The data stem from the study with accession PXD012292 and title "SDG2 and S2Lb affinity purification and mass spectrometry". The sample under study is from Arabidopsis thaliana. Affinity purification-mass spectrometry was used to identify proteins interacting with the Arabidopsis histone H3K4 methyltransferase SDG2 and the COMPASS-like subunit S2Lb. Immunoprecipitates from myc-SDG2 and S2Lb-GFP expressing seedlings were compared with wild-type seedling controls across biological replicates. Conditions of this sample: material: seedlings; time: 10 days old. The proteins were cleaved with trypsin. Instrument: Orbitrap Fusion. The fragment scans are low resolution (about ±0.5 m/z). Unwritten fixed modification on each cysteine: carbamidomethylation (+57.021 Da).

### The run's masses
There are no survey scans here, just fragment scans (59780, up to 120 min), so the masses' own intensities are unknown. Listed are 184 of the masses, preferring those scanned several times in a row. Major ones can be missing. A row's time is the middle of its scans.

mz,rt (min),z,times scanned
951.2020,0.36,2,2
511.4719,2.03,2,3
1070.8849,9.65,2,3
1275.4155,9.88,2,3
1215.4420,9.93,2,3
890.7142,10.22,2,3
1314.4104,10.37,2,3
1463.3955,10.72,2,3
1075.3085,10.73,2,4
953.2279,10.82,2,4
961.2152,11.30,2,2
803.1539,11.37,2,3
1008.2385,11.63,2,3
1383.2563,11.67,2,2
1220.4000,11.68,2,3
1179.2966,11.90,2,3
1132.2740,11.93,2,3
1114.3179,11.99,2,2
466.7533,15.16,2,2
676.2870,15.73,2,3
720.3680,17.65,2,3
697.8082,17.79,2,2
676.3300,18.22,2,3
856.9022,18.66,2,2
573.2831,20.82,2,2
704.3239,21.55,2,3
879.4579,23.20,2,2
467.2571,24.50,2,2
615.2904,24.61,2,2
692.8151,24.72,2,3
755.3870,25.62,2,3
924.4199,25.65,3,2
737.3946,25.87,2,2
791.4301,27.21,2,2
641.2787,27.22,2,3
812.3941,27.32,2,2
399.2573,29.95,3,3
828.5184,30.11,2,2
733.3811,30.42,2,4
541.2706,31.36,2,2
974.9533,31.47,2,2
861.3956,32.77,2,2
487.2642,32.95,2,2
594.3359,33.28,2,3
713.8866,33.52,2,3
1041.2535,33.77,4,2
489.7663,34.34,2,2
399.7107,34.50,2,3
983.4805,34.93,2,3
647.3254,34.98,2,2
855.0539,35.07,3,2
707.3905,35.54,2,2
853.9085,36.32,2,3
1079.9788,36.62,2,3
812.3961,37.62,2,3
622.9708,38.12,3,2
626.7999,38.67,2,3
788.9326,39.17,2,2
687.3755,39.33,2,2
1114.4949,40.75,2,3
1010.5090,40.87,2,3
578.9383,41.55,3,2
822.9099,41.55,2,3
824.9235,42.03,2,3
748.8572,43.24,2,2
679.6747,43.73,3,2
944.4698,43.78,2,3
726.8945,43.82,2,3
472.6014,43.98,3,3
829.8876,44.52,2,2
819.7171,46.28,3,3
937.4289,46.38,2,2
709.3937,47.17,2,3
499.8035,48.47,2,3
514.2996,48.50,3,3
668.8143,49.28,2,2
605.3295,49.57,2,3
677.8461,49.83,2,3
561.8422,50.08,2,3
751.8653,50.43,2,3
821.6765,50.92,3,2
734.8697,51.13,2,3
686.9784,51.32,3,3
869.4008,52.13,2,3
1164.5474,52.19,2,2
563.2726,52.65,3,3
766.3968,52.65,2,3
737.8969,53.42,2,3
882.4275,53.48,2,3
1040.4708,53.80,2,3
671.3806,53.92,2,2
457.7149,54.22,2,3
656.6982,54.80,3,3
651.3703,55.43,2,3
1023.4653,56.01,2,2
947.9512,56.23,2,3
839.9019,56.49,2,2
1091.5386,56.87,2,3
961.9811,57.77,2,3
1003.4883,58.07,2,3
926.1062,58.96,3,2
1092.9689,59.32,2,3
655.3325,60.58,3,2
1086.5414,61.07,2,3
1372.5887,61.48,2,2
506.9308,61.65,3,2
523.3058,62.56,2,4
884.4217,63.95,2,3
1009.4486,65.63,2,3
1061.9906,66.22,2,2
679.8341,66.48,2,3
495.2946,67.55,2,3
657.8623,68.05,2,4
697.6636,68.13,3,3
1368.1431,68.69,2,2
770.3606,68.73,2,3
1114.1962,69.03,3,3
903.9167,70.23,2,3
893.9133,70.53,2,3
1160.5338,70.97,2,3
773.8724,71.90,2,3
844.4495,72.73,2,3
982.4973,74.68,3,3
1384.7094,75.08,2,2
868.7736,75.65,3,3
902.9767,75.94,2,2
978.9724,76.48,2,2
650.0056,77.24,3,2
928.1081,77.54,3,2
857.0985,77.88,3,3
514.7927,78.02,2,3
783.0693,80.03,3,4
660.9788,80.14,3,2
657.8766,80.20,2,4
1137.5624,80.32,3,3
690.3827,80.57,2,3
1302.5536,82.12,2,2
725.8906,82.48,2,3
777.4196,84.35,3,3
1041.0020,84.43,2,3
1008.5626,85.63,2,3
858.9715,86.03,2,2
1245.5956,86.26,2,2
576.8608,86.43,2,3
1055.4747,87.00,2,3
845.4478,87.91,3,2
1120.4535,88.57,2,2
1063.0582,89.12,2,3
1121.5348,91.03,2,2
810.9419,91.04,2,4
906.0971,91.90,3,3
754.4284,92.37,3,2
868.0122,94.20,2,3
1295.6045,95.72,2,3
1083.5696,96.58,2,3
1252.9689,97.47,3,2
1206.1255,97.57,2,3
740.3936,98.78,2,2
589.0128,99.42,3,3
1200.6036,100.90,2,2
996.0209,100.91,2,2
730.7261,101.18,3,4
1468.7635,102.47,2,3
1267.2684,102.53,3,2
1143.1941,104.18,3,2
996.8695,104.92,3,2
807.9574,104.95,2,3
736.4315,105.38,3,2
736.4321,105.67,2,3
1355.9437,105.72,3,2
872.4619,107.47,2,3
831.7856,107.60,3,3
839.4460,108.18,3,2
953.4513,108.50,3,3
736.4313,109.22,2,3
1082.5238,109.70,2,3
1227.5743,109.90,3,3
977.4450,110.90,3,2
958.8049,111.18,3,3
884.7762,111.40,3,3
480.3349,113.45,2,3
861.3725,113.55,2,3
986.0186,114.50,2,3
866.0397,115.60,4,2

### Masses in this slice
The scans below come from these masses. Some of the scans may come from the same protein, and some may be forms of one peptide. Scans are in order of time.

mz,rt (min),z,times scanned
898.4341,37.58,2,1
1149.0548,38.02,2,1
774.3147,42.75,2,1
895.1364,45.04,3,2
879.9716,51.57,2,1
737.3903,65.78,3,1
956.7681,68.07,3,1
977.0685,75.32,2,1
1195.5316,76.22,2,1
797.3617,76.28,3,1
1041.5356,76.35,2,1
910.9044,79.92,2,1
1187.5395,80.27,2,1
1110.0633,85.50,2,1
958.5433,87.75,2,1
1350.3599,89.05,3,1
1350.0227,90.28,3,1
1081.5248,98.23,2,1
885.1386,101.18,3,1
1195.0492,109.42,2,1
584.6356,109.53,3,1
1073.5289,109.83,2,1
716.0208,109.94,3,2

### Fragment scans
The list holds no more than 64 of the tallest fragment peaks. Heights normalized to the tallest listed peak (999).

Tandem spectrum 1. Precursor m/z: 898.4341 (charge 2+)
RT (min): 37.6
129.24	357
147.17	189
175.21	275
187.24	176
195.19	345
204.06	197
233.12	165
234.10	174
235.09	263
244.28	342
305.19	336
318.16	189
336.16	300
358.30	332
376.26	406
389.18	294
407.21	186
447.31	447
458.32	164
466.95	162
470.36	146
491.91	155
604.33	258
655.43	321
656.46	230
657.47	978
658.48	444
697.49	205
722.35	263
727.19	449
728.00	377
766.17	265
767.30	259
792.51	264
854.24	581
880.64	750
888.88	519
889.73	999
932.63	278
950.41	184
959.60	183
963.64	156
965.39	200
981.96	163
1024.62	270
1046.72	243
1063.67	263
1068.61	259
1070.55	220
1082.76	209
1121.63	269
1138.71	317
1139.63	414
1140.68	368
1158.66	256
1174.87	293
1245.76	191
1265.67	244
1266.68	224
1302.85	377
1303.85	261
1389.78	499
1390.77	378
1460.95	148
Call: SM[Oxidation]TASGAQNQFPIAAASK
Match confidence: 0.99
From: Zinc finger CCCH domain-containing protein 41 (At3g27700, Q9LVX1)
Fragment annotation:
y1-H2O: 129.24
y1: 147.17
y2: 234.10
b2: 235.09
y3: 305.19
b3-H2O: 318.16
b3: 336.16
y4-H2O: 358.30
y4: 376.26
b4-H2O: 389.18
b4: 407.21
y5: 447.31
y9^2+: 466.95
b7-H2O: 604.33
y7: 657.47
y7 M+1: 658.48
a8: 722.35
p-H2O^2+: 889.73
y9: 932.63
y10: 1046.72
b11-H2O: 1121.63
b11: 1139.63
b11 M+1: 1140.68
y12: 1245.76
y13: 1302.85
y13 M+1: 1303.85
y14: 1389.78
y14 M+1: 1390.77
y15: 1460.95

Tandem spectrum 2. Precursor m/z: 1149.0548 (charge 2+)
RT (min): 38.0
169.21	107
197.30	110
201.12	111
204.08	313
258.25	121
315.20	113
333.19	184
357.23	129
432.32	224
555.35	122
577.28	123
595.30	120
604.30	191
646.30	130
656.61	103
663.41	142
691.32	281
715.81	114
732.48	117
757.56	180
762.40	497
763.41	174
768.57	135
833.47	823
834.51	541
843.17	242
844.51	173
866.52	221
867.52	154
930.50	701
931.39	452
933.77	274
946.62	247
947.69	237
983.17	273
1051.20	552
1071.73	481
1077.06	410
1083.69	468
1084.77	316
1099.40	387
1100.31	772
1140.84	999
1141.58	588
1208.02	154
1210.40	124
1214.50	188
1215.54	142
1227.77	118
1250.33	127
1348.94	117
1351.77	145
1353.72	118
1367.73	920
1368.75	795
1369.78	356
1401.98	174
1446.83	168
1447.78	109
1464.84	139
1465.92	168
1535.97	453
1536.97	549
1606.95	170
Call: VPCGYNAPQQVHITQGDVEGK
Match confidence: 0.99
From: Purple acid phosphatase 10 (PAP10, Q9SIV9)
Fragment annotation:
a2: 169.21
b2: 197.30
y2: 204.08
y3-H2O: 315.20
y3: 333.19
b3: 357.23
y4: 432.32
b5: 577.28
y6: 604.30
a6: 663.41
b6: 691.32
y7: 732.48
b7: 762.40
b7 M+1: 763.41
y14^2+: 768.57
y8: 833.47
y8 M+1: 834.51
b17^2+ or y17-H2O^2+: 933.77
y9: 946.62
b18^2+: 983.17
y19^2+: 1051.20
y10: 1083.69
y10 M+1: 1084.77
y20^2+: 1099.40
b11: 1214.50
b11 M+1: 1215.54
b12: 1351.77
b13-H2O: 1446.83
b13: 1464.84
y14: 1535.97
y15: 1606.95

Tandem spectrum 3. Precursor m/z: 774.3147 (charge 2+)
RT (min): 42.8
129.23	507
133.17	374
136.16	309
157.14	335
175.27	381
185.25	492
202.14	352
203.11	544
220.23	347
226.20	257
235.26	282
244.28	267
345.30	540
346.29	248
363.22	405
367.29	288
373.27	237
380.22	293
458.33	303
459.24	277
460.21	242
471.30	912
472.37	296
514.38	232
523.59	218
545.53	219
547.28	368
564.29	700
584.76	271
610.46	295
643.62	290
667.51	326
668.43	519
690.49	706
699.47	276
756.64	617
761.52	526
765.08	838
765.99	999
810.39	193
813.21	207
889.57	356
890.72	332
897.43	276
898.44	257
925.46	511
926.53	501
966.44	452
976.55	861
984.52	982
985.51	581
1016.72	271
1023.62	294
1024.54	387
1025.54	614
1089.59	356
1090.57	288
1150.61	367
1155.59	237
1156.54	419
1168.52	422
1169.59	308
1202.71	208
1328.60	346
Call: FWHPVDDSPSCNS
Match confidence: 0.99
From: Purple acid phosphatase 10 (PAP10, Q9SIV9)
Fragment annotation:
y2: 220.23
y3: 380.22
b3: 471.30
b3 M+1: 472.37
y5: 564.29
b10^2+: 584.76
b5: 667.51
b7: 897.43
b8-H2O: 966.44
b8: 984.52
b8 M+1: 985.51
b10-H2O: 1150.61
b10: 1168.52
b10 M+1: 1169.59
b11: 1328.60

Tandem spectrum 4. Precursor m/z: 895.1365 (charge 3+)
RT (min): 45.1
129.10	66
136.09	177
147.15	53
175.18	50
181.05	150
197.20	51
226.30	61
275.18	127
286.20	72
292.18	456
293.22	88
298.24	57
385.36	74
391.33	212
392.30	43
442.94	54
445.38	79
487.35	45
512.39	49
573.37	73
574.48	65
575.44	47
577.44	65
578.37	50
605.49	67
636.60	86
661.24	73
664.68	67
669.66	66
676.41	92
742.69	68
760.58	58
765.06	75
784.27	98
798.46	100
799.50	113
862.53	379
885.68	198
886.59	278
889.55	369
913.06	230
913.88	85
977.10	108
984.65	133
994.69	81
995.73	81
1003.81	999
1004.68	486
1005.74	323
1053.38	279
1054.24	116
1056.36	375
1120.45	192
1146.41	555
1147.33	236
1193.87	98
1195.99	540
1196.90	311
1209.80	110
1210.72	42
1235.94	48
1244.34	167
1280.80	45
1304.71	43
Call: VPTFQTGGAPSSSEQPKPVVVTTSGPK
Match confidence: 0.90
From: Zinc finger CCCH domain-containing protein 41 (At3g27700, Q9LVX1)
Fragment annotation:
y1-H2O: 129.10
y1: 147.15
b2: 197.20
y2-H2O: 226.30
b3: 298.24
b4: 445.38
y12^2+: 605.49
y13^2+: 669.66
y26^3+: 862.53
p-H2O^3+: 889.55
y18^2+: 913.06
y20^2+: 977.10
y10: 984.65
y22^2+: 1056.36
y23^2+: 1120.45
y24^2+: 1193.87
y12: 1209.80
y12 M+1: 1210.72
y25^2+: 1244.34

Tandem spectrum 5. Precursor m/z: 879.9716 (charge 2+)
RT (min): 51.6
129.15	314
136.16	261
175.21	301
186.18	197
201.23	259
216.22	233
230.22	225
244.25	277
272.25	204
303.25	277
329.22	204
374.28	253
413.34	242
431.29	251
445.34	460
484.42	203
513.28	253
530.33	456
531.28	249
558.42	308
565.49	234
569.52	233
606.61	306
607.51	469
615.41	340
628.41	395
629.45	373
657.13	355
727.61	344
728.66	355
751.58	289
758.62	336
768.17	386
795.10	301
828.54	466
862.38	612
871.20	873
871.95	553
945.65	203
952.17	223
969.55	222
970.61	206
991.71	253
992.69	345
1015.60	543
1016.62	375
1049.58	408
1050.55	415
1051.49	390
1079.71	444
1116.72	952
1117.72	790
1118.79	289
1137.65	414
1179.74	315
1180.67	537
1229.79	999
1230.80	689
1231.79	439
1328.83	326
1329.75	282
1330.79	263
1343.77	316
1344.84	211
Call: SNTQVITQESLLAAQR
Match confidence: 0.99
From: Probable E3 ubiquitin-protein ligase ARI1 (ARI1, Q949V6)
Fragment annotation:
y1: 175.21
b3 or y2: 303.25
y3: 374.28
b4-H2O: 413.34
b4: 431.29
y4: 445.34
b5-NH3: 513.28
b5: 530.33
y5: 558.42
y11^2+ or a6: 615.41
y7: 758.62
p-H2O^2+: 871.20
y9: 1015.60
y9 M+1: 1016.62
y10: 1116.72
y10 M+1: 1117.72
y11: 1229.79
y11 M+1: 1230.80
y12: 1328.83
y12 M+1: 1329.75

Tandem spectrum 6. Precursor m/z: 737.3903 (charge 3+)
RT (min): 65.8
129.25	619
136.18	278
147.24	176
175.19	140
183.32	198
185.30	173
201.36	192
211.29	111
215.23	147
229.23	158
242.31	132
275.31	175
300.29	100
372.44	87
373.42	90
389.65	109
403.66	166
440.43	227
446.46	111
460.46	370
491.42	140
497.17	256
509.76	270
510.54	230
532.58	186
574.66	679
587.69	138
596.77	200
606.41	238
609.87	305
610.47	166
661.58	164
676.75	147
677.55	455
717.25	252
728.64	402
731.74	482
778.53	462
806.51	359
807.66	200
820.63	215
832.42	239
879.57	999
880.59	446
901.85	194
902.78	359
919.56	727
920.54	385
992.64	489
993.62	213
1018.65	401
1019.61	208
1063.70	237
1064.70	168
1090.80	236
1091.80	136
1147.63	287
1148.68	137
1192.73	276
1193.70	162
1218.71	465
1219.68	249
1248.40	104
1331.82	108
Call: VRYEEELVEAITTATTEKK
Match confidence: 0.99
From: Pyruvate decarboxylase 1 (PDC1, O82647)
Fragment annotation:
y1-H2O: 129.25
imm. Y: 136.18
y1: 147.24
y2: 275.31
y8^2+: 440.43
b7^2+: 460.46
y9^2+: 497.17
y10^2+: 532.58
b9^2+: 574.66
y5: 606.41
b10^2+: 609.87
y6: 677.55
b12^2+: 717.25
p-H2O^3+: 731.74
y7: 778.53
b6: 806.51
b6 M+1: 807.66
y15^2+: 832.42
y8: 879.57
y8 M+1: 880.59
b7: 919.56
b7 M+1: 920.54
y9: 992.64
y9 M+1: 993.62
b8: 1018.65
b8 M+1: 1019.61
y10: 1063.70
y10 M+1: 1064.70
b9: 1147.63
b9 M+1: 1148.68
y11: 1192.73
y11 M+1: 1193.70
b10: 1218.71
b10 M+1: 1219.68
b11: 1331.82

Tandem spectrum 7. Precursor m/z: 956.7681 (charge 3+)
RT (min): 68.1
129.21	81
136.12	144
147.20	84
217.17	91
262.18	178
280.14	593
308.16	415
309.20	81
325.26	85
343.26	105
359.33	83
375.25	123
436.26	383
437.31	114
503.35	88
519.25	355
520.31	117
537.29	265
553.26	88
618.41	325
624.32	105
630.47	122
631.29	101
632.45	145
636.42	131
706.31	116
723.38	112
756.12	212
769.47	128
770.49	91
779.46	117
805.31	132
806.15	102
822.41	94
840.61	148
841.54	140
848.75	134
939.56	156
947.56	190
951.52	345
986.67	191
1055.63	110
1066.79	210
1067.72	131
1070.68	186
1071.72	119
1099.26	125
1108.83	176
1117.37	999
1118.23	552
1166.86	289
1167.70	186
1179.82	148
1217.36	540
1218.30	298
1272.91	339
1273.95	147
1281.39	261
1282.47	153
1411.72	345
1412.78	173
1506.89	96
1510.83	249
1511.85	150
Call: CFQTVTCYQAVVNNLDDAHEQIDK
Match confidence: 0.99
From: Pyruvate decarboxylase 1 (PDC1, O82647)
Fragment annotation:
y1-H2O: 129.21
imm. Y: 136.12
y1: 147.20
y2: 262.18
a2: 280.14
b2: 308.16
y3: 375.25
b3: 436.26
b3 M+1: 437.31
y4: 503.35
b4-H2O: 519.25
b4-H2O M+1: 520.31
b4: 537.29
b5-H2O: 618.41
b10^2+: 630.47
y5: 632.45
b5: 636.42
y12^2+: 706.31
y13^2+: 756.12
y6: 769.47
y7-H2O: 822.41
y7: 840.61
y17^2+: 986.67
y18^2+: 1066.79
y9: 1070.68
y9 M+1: 1071.72
y19^2+: 1117.37
y20^2+: 1166.86
y21^2+: 1217.36
y22^2+: 1281.39
y12: 1411.72
y12 M+1: 1412.78
y13: 1510.83
y13 M+1: 1511.85

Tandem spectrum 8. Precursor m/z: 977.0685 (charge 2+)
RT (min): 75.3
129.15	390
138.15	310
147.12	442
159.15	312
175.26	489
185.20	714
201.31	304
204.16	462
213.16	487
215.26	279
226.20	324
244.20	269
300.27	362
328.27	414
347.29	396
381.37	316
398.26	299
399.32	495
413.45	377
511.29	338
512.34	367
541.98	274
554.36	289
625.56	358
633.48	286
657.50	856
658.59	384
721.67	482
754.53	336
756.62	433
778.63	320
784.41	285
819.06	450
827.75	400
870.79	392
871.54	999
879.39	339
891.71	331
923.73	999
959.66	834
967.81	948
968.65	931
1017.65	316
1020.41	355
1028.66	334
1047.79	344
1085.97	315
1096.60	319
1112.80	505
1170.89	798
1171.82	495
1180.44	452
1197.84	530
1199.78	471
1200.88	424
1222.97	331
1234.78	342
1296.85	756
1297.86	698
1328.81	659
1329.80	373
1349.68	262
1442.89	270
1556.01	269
Call: IVSVLLESIKDVPNVAEK
Match confidence: 0.99
From: Importin N-terminal domain-containing protein (AXX17_At3g08530, A0A178VBV4)
Fragment annotation:
y1: 147.12
a2: 185.20
b2: 213.16
b3: 300.27
y3: 347.29
b4-H2O: 381.37
b4: 399.32
b5: 512.34
b10^2+: 541.98
b6: 625.56
y6: 657.50
y6 M+1: 658.59
y13^2+: 721.67
b7: 754.53
y7: 756.62
y15^2+: 827.75
y8: 871.54
y10: 1112.80
b11: 1197.84
y11: 1199.78
y11 M+1: 1200.88
b12: 1296.85
b12 M+1: 1297.86
y12: 1328.81
y12 M+1: 1329.80

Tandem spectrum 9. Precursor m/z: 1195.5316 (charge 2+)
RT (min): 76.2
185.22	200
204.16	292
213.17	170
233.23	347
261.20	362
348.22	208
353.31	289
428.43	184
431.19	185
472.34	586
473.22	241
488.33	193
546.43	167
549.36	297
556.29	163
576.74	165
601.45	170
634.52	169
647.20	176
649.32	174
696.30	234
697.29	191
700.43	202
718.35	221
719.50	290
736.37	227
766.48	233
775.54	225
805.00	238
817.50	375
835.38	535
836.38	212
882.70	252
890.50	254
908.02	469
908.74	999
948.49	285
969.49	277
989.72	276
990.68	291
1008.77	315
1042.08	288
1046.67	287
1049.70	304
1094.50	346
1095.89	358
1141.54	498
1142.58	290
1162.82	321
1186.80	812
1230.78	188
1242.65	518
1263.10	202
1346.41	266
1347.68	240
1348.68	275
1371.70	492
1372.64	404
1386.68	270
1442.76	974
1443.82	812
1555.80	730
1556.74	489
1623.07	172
Call: M[Oxidation]LSSETAVIAETGDSWFNCQK
Match confidence: 0.99
From: Pyruvate decarboxylase 1 (PDC1, O82647) (or a close relative)
Fragment annotation:
a2: 233.23
b2: 261.20
b3: 348.22
b5-H2O: 546.43
y4: 549.36
y5: 696.30
b7-H2O: 718.35
b7: 736.37
b8-H2O: 817.50
b8: 835.38
b8 M+1: 836.38
b9: 948.49
y7: 969.49
y9: 1141.54
y9 M+1: 1142.58
p-H2O^2+: 1186.80
y10: 1242.65
y11: 1371.70
y11 M+1: 1372.64
y12: 1442.76
y12 M+1: 1443.82
y13: 1555.80
y13 M+1: 1556.74

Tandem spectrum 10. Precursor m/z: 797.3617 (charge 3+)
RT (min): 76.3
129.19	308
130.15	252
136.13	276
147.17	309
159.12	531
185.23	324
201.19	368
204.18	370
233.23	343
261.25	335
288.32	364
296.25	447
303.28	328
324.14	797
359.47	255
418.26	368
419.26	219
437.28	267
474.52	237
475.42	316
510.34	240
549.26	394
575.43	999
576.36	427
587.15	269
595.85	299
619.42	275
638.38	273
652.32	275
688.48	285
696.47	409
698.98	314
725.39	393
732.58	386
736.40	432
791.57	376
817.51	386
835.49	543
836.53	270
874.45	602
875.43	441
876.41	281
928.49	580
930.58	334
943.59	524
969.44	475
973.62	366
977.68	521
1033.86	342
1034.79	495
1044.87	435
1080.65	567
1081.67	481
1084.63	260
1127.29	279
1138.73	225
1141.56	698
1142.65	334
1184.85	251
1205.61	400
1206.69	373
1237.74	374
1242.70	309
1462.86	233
The same neutral mass as scan 9, at another charge and at about the same time. The peaks in common include scan 9's b2, b7, b8, y4, y5, y7, y9 and y10.
Call: M[Oxidation]LSSETAVIAETGDSWFNCQK
Match confidence: 0.99
From: Pyruvate decarboxylase 1 (PDC1, O82647) (or a close relative)
Fragment annotation:
y1-H2O: 129.19
y1: 147.17
imm. W: 159.12
a2: 233.23
b2: 261.25
b10^2+: 510.34
y4: 549.26
y5: 696.47
b7: 736.40
p-H2O^3+: 791.57
b8: 835.49
b8 M+1: 836.53
y7: 969.44
y8: 1084.63
y9: 1141.56
y9 M+1: 1142.65
y10: 1242.70

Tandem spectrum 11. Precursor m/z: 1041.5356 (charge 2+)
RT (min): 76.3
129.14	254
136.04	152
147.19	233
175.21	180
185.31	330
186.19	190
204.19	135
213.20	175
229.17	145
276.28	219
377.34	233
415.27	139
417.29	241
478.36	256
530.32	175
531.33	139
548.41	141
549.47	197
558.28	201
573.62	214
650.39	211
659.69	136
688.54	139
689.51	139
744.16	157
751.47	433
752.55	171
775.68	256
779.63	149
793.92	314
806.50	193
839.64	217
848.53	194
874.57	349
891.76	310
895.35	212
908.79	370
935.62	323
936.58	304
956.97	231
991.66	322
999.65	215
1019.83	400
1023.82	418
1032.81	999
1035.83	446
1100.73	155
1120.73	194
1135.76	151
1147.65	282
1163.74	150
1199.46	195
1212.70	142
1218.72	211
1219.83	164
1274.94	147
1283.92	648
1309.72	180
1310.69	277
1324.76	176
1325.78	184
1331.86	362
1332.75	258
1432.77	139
Against scan 6, this peptide measures about 128.09 Da lighter. The peaks in common include that scan's b6, b9, b10, b11 and y1. Shifted by that mass: that scan's y5 to 478.36 (y4 here), y6 to 549.47 (y5 here), y7 to 650.39 (y6 here), y8 to 751.47 (y7 here), y10 to 935.62 (y9 here).
Call: VRYEEELVEAITTATTEK
Match confidence: 0.99
From: Pyruvate decarboxylase 1 (PDC1, O82647)
Fragment annotation:
y1-H2O: 129.14
imm. Y: 136.04
y1: 147.19
y2: 276.28
y3: 377.34
y4: 478.36
b4-H2O: 530.32
b4: 548.41
y5: 549.47
y6: 650.39
y7: 751.47
y7 M+1: 752.55
b6: 806.50
y9: 935.62
p-H2O^2+: 1032.81
b9: 1147.65
y11: 1163.74
b10: 1218.72
b10 M+1: 1219.83
b11: 1331.86
b11 M+1: 1332.75
b12: 1432.77

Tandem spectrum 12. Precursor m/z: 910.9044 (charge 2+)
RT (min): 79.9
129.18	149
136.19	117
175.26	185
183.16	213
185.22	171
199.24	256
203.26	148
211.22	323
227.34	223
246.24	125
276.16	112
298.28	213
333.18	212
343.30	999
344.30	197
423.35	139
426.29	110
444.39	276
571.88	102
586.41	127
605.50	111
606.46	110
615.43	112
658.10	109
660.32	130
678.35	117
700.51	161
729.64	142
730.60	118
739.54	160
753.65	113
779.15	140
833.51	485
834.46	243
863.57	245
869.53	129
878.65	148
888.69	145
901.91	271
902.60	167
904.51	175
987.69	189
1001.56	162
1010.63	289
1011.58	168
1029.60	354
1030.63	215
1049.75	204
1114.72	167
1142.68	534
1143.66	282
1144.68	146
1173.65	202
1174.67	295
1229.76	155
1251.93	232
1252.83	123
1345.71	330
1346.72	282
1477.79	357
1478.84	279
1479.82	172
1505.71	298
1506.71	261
Call: TTICGDYFYNYFTR
Match confidence: 0.99
From: PHAF1 protein At3g51130 (At3g51130, Q9SD33)
Fragment annotation:
imm. Y: 136.19
y1 or a2: 175.26
b2-H2O: 185.22
b2: 203.26
y2: 276.16
b3-H2O: 298.28
y3: 423.35
y4: 586.41
y5: 700.51
y11^2+: 753.65
y6: 863.57
p-H2O^2+: 901.91
y7: 1010.63
y7 M+1: 1011.58
y8: 1173.65
y10: 1345.71
y10 M+1: 1346.72
y11: 1505.71
y11 M+1: 1506.71

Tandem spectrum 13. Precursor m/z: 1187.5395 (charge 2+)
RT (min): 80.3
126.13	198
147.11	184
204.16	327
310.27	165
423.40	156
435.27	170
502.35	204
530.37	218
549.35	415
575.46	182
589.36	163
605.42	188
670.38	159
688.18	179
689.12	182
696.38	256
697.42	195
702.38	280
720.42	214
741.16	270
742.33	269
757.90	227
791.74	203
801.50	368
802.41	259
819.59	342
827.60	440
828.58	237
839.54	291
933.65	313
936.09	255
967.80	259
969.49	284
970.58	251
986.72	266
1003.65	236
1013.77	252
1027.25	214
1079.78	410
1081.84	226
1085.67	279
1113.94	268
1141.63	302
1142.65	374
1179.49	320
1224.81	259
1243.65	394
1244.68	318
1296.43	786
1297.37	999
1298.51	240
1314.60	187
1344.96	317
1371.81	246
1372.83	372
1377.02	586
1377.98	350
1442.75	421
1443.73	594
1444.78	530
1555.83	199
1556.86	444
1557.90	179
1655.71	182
Relative to scan 9, the neutral mass is about 15.98 Da lighter. Shared peaks include that scan's y4, y5, y7, y9, y11, y12 and y13. Moved by the same mass: scan 9's b7 to 720.42, b8 to 819.59.
Call: MLSSETAVIAETGDSWFNCQK
Match confidence: 0.99
From: Pyruvate decarboxylase 1 (PDC1, O82647) (or a close relative)
Fragment annotation:
y1: 147.11
y3: 435.27
b5-H2O: 530.37
y4: 549.35
y5: 696.38
b7-H2O: 702.38
b7: 720.42
b8-H2O: 801.50
b8: 819.59
y7: 969.49
b10: 1003.65
y9: 1141.63
p-NH3^2+: 1179.49
y11: 1371.81
y12: 1442.75
y13: 1555.83

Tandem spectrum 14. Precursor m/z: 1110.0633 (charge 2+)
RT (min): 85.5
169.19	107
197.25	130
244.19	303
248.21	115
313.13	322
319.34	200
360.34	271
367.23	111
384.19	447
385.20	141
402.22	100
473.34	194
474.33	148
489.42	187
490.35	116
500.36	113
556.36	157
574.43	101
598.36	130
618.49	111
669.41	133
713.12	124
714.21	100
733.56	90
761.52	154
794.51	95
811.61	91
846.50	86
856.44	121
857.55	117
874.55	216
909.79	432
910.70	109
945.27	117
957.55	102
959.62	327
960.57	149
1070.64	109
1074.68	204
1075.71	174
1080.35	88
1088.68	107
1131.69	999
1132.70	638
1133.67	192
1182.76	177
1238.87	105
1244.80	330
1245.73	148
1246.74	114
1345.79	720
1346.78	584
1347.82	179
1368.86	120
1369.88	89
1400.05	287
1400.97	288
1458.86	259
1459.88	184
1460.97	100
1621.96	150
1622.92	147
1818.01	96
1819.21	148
Call: DQSAPVYITIGDGGNIEGLATK
Match confidence: 0.99
From: Purple acid phosphatase 10 (PAP10, Q9SIV9)
Fragment annotation:
b2: 244.19
y2: 248.21
b3-H2O: 313.13
y3: 319.34
b4-H2O: 384.19
b4: 402.22
y5: 489.42
b6: 598.36
y6: 618.49
a7: 733.56
b7: 761.52
y16^2+: 811.61
a8: 846.50
b8-H2O: 856.44
b8: 874.55
y18^2+: 909.79
y19^2+: 945.27
b9-H2O: 957.55
y10: 959.62
y10 M+1: 960.57
b10-H2O: 1070.64
y11: 1074.68
y11 M+1: 1075.71
b10: 1088.68
y12: 1131.69
y12 M+1: 1132.70
y13: 1244.80
y13 M+1: 1245.73
y14: 1345.79
y14 M+1: 1346.78
y15: 1458.86
y15 M+1: 1459.88
y16: 1621.96
y16 M+1: 1622.92
y18: 1818.01

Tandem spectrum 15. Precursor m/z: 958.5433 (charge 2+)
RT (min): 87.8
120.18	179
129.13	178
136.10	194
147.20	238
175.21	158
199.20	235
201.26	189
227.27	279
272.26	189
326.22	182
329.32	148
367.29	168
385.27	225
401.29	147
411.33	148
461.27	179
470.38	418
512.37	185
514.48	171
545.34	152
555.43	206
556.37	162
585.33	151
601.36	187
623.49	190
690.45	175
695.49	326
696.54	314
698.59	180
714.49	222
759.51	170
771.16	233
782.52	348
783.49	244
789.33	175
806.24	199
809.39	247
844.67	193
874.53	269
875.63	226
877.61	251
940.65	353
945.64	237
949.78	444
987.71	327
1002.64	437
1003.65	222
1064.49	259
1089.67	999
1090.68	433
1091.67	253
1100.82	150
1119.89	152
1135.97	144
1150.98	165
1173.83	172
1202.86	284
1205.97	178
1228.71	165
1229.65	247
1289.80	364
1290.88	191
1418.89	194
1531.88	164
Call: LLSALESISGYSPQPLLK
Match confidence: 0.99
From: Vacuolar sorting protein 39 (VPS39, Q8L5Y0)
Fragment annotation:
y1-H2O: 129.13
imm. Y: 136.10
y1: 147.20
a2: 199.20
b2: 227.27
b4-H2O: 367.29
b4: 385.27
y4: 470.38
y10^2+: 545.34
y6: 695.49
b7: 714.49
y7: 782.52
y8: 945.64
p-H2O^2+: 949.78
y9: 1002.64
y9 M+1: 1003.65
y10: 1089.67
y10 M+1: 1090.68
y11: 1202.86
y12: 1289.80
y12 M+1: 1290.88
y13: 1418.89
y14: 1531.88

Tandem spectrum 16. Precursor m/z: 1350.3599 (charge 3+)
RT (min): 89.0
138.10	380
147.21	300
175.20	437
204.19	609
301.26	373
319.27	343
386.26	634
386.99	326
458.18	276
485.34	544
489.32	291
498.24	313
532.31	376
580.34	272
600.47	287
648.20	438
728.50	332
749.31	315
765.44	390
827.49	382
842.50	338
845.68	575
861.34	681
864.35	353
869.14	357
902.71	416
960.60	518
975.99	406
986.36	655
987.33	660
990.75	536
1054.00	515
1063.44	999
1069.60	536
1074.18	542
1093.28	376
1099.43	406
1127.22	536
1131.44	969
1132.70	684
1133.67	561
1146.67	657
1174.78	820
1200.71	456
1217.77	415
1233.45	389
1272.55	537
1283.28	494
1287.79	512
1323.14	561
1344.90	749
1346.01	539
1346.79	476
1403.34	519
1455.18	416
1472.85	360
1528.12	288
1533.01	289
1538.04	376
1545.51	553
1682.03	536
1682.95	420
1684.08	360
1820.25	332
Call: VSNIAYNVVNGICTPVKDQSAPVYITIGDGGN[Deamidated]IEGLATK
Match confidence: 0.75
Competing matches: VSNIAYNVVNGICTPVKDQ[Deamidated]SAPVYITIGDGGNIEGLATK (0.05)
From: Purple acid phosphatase 10 (PAP10, Q9SIV9), if the peptide is right
Fragment annotation under the best match:
y1: 147.21
b3: 301.26
y3: 319.27
b5: 485.34
y5: 489.32
y6-H2O: 600.47
b6: 648.20
y10 or b9: 960.60
y12: 1132.70
y12 M+1: 1133.67
y23^2+: 1174.78
y25^2+: 1272.55
y26^2+: 1323.14
y30^2+ or b29^2+: 1545.51

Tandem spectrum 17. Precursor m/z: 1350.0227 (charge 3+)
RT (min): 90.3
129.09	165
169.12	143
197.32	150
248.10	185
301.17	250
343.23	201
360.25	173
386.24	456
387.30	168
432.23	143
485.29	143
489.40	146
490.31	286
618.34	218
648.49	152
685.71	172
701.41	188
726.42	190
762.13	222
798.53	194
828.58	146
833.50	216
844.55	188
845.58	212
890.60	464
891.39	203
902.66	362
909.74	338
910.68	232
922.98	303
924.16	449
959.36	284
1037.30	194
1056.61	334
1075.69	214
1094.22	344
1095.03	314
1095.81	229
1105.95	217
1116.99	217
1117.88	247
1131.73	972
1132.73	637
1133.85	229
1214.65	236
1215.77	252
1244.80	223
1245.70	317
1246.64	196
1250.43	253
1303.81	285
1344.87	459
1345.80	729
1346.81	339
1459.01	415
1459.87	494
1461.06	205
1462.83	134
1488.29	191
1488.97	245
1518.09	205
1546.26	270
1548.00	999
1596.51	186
Against scan 14, the neutral mass is about 1828.93 Da heavier. Recurring here: that scan's y5, y6, y14, y15 and y18^2+.
Call: VSNIAYNVVNGICTPVKDQSAPVYITIGDGGNIEGLATK
Match confidence: 0.90
From: Purple acid phosphatase 10 (PAP10, Q9SIV9)
Fragment annotation:
b5: 485.29
y5: 489.40
y6: 618.34
b6: 648.49
y8-NH3: 828.58
b8-NH3: 844.55
y8: 845.58
y9: 902.66
y18^2+: 909.74
b19^2+: 1037.30
b10-H2O or y11-H2O: 1056.61
y12 or b11: 1131.73
y13 or b12: 1244.80
y36^3+: 1250.43
y14: 1345.80
y14 M+1: 1346.81
y15: 1459.01

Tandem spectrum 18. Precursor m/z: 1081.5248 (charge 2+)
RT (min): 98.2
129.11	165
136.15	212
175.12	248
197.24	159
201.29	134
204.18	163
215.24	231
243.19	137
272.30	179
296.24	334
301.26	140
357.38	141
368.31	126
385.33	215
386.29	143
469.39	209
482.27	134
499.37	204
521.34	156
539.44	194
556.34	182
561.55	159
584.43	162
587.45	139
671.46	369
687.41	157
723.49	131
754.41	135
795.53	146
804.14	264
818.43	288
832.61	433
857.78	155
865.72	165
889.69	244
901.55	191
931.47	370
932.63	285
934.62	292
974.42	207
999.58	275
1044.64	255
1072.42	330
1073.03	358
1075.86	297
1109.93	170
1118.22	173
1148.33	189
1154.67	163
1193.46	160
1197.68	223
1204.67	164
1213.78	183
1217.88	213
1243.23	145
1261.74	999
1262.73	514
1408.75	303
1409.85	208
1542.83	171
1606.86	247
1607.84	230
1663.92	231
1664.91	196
Call: ITVANGPTFGCILM[Oxidation]SDFFR
Match confidence: 0.99
From: Pyruvate decarboxylase 1 (PDC1, O82647)
Fragment annotation:
y1: 175.12
b2-H2O: 197.24
b2: 215.24
b3-H2O: 296.24
a4: 357.38
b4: 385.33
y3: 469.39
b5-NH3: 482.27
b5: 499.37
b6-NH3: 539.44
b6: 556.34
y4: 584.43
y5: 671.46
b8: 754.41
y13^2+: 804.14
y6: 818.43
y14^2+: 832.61
y15^2+: 889.69
b9: 901.55
y7: 931.47
y8: 1044.64
p-H2O^2+: 1072.42
y9: 1204.67
b12-H2O: 1213.78
y10: 1261.74
y10 M+1: 1262.73
y11: 1408.75
y11 M+1: 1409.85
y13: 1606.86
y13 M+1: 1607.84
y14: 1663.92
y14 M+1: 1664.91

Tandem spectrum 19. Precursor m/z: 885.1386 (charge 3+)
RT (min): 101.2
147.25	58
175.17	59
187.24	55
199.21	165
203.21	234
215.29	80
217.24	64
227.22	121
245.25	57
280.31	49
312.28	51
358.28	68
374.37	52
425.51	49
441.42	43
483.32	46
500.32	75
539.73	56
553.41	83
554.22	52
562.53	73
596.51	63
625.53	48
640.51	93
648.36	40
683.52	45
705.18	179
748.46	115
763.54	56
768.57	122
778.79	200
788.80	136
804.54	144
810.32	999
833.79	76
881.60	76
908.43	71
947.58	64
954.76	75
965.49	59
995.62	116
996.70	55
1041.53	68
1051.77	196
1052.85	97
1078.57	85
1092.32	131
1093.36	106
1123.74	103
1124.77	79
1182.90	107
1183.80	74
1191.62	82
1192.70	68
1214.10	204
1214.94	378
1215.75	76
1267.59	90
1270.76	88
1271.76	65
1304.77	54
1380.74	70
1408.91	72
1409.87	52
Call: ILPFCDQIM[Oxidation]GLLIQNLQSGALHR
Match confidence: 0.99
From: Importin N-terminal domain-containing protein (AXX17_At3g08530, A0A178VBV4)
Fragment annotation:
y1: 175.17
a2: 199.21
b2: 227.22
y2: 312.28
y8^2+: 441.42
y5: 553.41
y10^2+: 562.53
y6: 640.51
y7: 768.57
y8: 881.60
y17^2+: 954.76
y9: 995.62
y9 M+1: 996.70
y19^2+: 1092.32
y10: 1123.74
y10 M+1: 1124.77
b10: 1191.62
b10 M+1: 1192.70
y21^2+: 1214.10
y22^2+: 1270.76
b11: 1304.77

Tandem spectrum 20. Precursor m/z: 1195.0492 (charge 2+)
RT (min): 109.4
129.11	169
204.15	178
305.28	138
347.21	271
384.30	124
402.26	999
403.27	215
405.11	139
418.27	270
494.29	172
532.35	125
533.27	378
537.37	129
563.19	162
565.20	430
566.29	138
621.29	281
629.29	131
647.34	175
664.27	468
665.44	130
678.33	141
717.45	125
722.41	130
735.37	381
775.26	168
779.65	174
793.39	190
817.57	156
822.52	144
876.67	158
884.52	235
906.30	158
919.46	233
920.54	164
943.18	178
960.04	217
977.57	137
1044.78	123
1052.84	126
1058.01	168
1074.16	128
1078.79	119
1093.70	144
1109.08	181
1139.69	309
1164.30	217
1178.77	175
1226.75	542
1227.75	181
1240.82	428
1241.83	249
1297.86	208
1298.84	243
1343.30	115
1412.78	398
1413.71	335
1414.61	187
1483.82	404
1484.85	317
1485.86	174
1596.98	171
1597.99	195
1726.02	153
Call: ACDAFVELADASGYALAMMPSAK
Match confidence: 0.99
From: Pyruvate decarboxylase 1 (PDC1, O82647)
Fragment annotation:
y1-H2O: 129.11
a2: 204.15
y3: 305.28
b3: 347.21
y4-H2O: 384.30
y4: 402.26
y4 M+1: 403.27
b4: 418.27
y5: 533.27
a5: 537.37
b5: 565.20
b5 M+1: 566.29
y6-NH3 or b6-NH3: 647.34
b6 or y6: 664.27
y7-H2O: 717.45
y7: 735.37
b7-H2O: 775.26
b7: 793.39
b8: 906.30
y9: 919.46
y9 M+1: 920.54
b9: 977.57
y11: 1139.69
y12: 1226.75
y12 M+1: 1227.75
y13: 1297.86
y14: 1412.78
y14 M+1: 1413.71
y15: 1483.82
y15 M+1: 1484.85
y16: 1596.98
y16 M+1: 1597.99
y17 or b17: 1726.02

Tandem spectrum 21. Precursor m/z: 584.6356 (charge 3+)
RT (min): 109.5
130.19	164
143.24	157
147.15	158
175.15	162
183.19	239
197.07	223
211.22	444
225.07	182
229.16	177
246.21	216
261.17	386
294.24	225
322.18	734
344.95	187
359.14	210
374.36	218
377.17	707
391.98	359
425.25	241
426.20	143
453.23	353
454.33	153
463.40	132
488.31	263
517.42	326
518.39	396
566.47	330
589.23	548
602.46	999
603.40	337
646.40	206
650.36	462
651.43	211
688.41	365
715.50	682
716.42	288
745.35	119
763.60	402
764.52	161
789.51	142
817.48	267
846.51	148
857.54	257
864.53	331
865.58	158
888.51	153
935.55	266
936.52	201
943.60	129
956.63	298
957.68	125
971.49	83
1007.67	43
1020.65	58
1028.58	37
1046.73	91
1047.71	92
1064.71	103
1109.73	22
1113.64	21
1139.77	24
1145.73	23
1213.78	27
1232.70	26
Call: M[Oxidation]GLEAAVEATLEFLNK
Match confidence: 0.99
From: Pyruvate decarboxylase 1 (PDC1, O82647) (or a close relative)
Fragment annotation:
y1-NH3: 130.19
y1: 147.15
y2: 261.17
y3: 374.36
b5: 518.39
b6: 589.23
y5: 650.36
y5 M+1: 651.43
b7: 688.41
y6: 763.60
y6 M+1: 764.52
b8: 817.48
y7-H2O: 846.51
y7: 864.53
y7 M+1: 865.58
b9: 888.51
y8: 935.55
y8 M+1: 936.52
b10-H2O: 971.49
y9: 1064.71
y10-H2O: 1145.73

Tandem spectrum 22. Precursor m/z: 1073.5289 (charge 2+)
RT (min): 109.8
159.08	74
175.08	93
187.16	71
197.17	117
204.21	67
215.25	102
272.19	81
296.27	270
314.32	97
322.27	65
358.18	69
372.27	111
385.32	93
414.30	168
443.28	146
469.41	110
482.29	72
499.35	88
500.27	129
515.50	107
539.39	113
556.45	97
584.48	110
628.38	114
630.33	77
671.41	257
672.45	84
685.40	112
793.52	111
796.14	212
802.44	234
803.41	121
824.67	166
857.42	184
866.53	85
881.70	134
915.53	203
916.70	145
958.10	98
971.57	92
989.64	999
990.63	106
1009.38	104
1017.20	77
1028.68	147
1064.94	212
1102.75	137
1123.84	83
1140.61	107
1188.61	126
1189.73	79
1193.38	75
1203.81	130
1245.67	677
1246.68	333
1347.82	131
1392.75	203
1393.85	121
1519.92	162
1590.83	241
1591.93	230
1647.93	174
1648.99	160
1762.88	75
Against scan 18, the neutral mass is about 15.99 Da lighter. Recurring here: scan 18's b2, b4, b5, b6, y1, y3, y4 and y5. Moved by the same mass: that scan's y6 to 802.44, y7 to 915.53, y8 to 1028.68, y9 to 1188.61, y10 to 1245.67.
Call: ITVANGPTFGCILMSDFFR
Match confidence: 0.99
From: Pyruvate decarboxylase 1 (PDC1, O82647)
Fragment annotation:
y1: 175.08
a2: 187.16
b2-H2O: 197.17
b2: 215.25
b3-H2O: 296.27
b3: 314.32
y2: 322.27
b4: 385.32
y3: 469.41
b5-NH3: 482.29
b5: 499.35
b6-NH3: 539.39
b6: 556.45
y4: 584.48
y5: 671.41
y5 M+1: 672.45
y13^2+: 796.14
y6: 802.44
y6 M+1: 803.41
y14^2+: 824.67
y15^2+: 881.70
y7: 915.53
y7 M+1: 916.70
y18^2+: 1017.20
y8: 1028.68
p-H2O^2+: 1064.94
y9: 1188.61
y9 M+1: 1189.73
y10: 1245.67
y10 M+1: 1246.68
y11: 1392.75
y11 M+1: 1393.85
y13: 1590.83
y13 M+1: 1591.93
y14: 1647.93
y14 M+1: 1648.99

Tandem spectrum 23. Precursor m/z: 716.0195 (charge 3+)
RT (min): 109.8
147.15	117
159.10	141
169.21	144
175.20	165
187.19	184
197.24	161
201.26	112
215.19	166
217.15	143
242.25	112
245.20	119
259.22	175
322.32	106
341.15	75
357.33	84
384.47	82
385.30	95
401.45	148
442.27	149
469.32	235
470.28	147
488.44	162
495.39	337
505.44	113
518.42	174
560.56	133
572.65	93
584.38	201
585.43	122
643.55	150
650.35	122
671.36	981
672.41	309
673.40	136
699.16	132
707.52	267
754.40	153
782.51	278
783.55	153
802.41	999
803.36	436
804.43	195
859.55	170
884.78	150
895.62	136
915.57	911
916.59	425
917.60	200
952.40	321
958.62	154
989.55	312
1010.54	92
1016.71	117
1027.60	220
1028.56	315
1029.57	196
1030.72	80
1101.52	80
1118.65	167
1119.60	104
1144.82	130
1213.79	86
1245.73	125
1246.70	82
The same neutral mass as scan 22, at another charge and at about the same time. Shared peaks include that scan's y2, y3, y4, y5, y6, y7, y8 and y10.
Call: ITVANGPTFGCILMSDFFR
Match confidence: 0.99
From: Pyruvate decarboxylase 1 (PDC1, O82647)
Fragment annotation:
y1: 175.20
a2: 187.19
b2-H2O: 197.24
b2: 215.19
y2: 322.32
a4: 357.33
b4: 385.30
b9-H2O^2+: 442.27
y3: 469.32
y4: 584.38
y5: 671.36
y5 M+1: 672.41
b8: 754.40
y6: 802.41
y6 M+1: 803.36
y7: 915.57
y7 M+1: 916.59
b10: 958.62
y8-H2O: 1010.54
y8: 1028.56
y8 M+1: 1029.57
b11-NH3: 1101.52
b11: 1118.65
b11 M+1: 1119.60
y10: 1245.73
y10 M+1: 1246.70

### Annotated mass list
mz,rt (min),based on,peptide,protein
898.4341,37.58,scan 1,SM[Oxidation]TASGAQNQFPIAAASK,At3g27700
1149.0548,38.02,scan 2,VPCGYNAPQQVHITQGDVEGK,PAP10
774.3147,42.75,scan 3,FWHPVDDSPSCNS,PAP10
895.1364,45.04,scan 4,VPTFQTGGAPSSSEQPKPVVVTTSGPK,At3g27700
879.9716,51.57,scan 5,SNTQVITQESLLAAQR,ARI1
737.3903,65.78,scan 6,VRYEEELVEAITTATTEKK,PDC1
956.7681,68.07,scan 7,CFQTVTCYQAVVNNLDDAHEQIDK,PDC1
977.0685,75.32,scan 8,IVSVLLESIKDVPNVAEK,Importin N-terminal domain-containing protein (A0A178VBV4)
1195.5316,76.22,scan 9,M[Oxidation]LSSETAVIAETGDSWFNCQK,PDC1 (or a close relative)
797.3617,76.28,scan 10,M[Oxidation]LSSETAVIAETGDSWFNCQK,PDC1 (or a close relative)
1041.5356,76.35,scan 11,VRYEEELVEAITTATTEK,PDC1
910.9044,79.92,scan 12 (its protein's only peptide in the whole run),TTICGDYFYNYFTR,At3g51130 (rests on one peptide)
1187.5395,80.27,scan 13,MLSSETAVIAETGDSWFNCQK,PDC1 (or a close relative)
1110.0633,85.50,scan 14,DQSAPVYITIGDGGNIEGLATK,PAP10
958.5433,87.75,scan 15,LLSALESISGYSPQPLLK,VPS39
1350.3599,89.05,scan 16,VSNIAYNVVNGICTPVKDQSAPVYITIGDGGN[Deamidated]IEGLATK (uncertain),"PAP10, if the peptide is right"
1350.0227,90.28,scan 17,VSNIAYNVVNGICTPVKDQSAPVYITIGDGGNIEGLATK,PAP10
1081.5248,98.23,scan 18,ITVANGPTFGCILM[Oxidation]SDFFR,PDC1
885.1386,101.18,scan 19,ILPFCDQIM[Oxidation]GLLIQNLQSGALHR,Importin N-terminal domain-containing protein (A0A178VBV4)
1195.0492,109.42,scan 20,ACDAFVELADASGYALAMMPSAK,PDC1
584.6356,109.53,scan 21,M[Oxidation]GLEAAVEATLEFLNK,PDC1 (or a close relative)
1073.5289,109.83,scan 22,ITVANGPTFGCILMSDFFR,PDC1
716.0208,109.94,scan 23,ITVANGPTFGCILMSDFFR,PDC1

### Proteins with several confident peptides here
- Scans 1 and 4: 2 peptides of Zinc finger CCCH domain-containing protein 41 (At3g27700, Q9LVX1). These scans cover residues 530-547 and 557-583 of its 908 residues.
- Scans 2, 3, 14 and 17: 4 peptides of Purple acid phosphatase 10 (PAP10, Q9SIV9). These scans cover residues 52-72, 365-403 and 456-468 of its 468 residues. Scan 16 may belong here too.
- Scans 6, 7, 9, 10, 11, 13, 18, 20, 21, 22 and 23: 7 peptides of Pyruvate decarboxylase 1 (PDC1, O82647). These scans cover residues 169-192, 237-252, 269-291, 356-374, 421-441 and 552-570 of its 607 residues. 2 of the peptides could also come from a close relative.
- Scans 8 and 19: 2 peptides of Importin N-terminal domain-containing protein (AXX17_At3g08530, A0A178VBV4). These scans cover residues 459-476 and 686-708 of its 873 residues.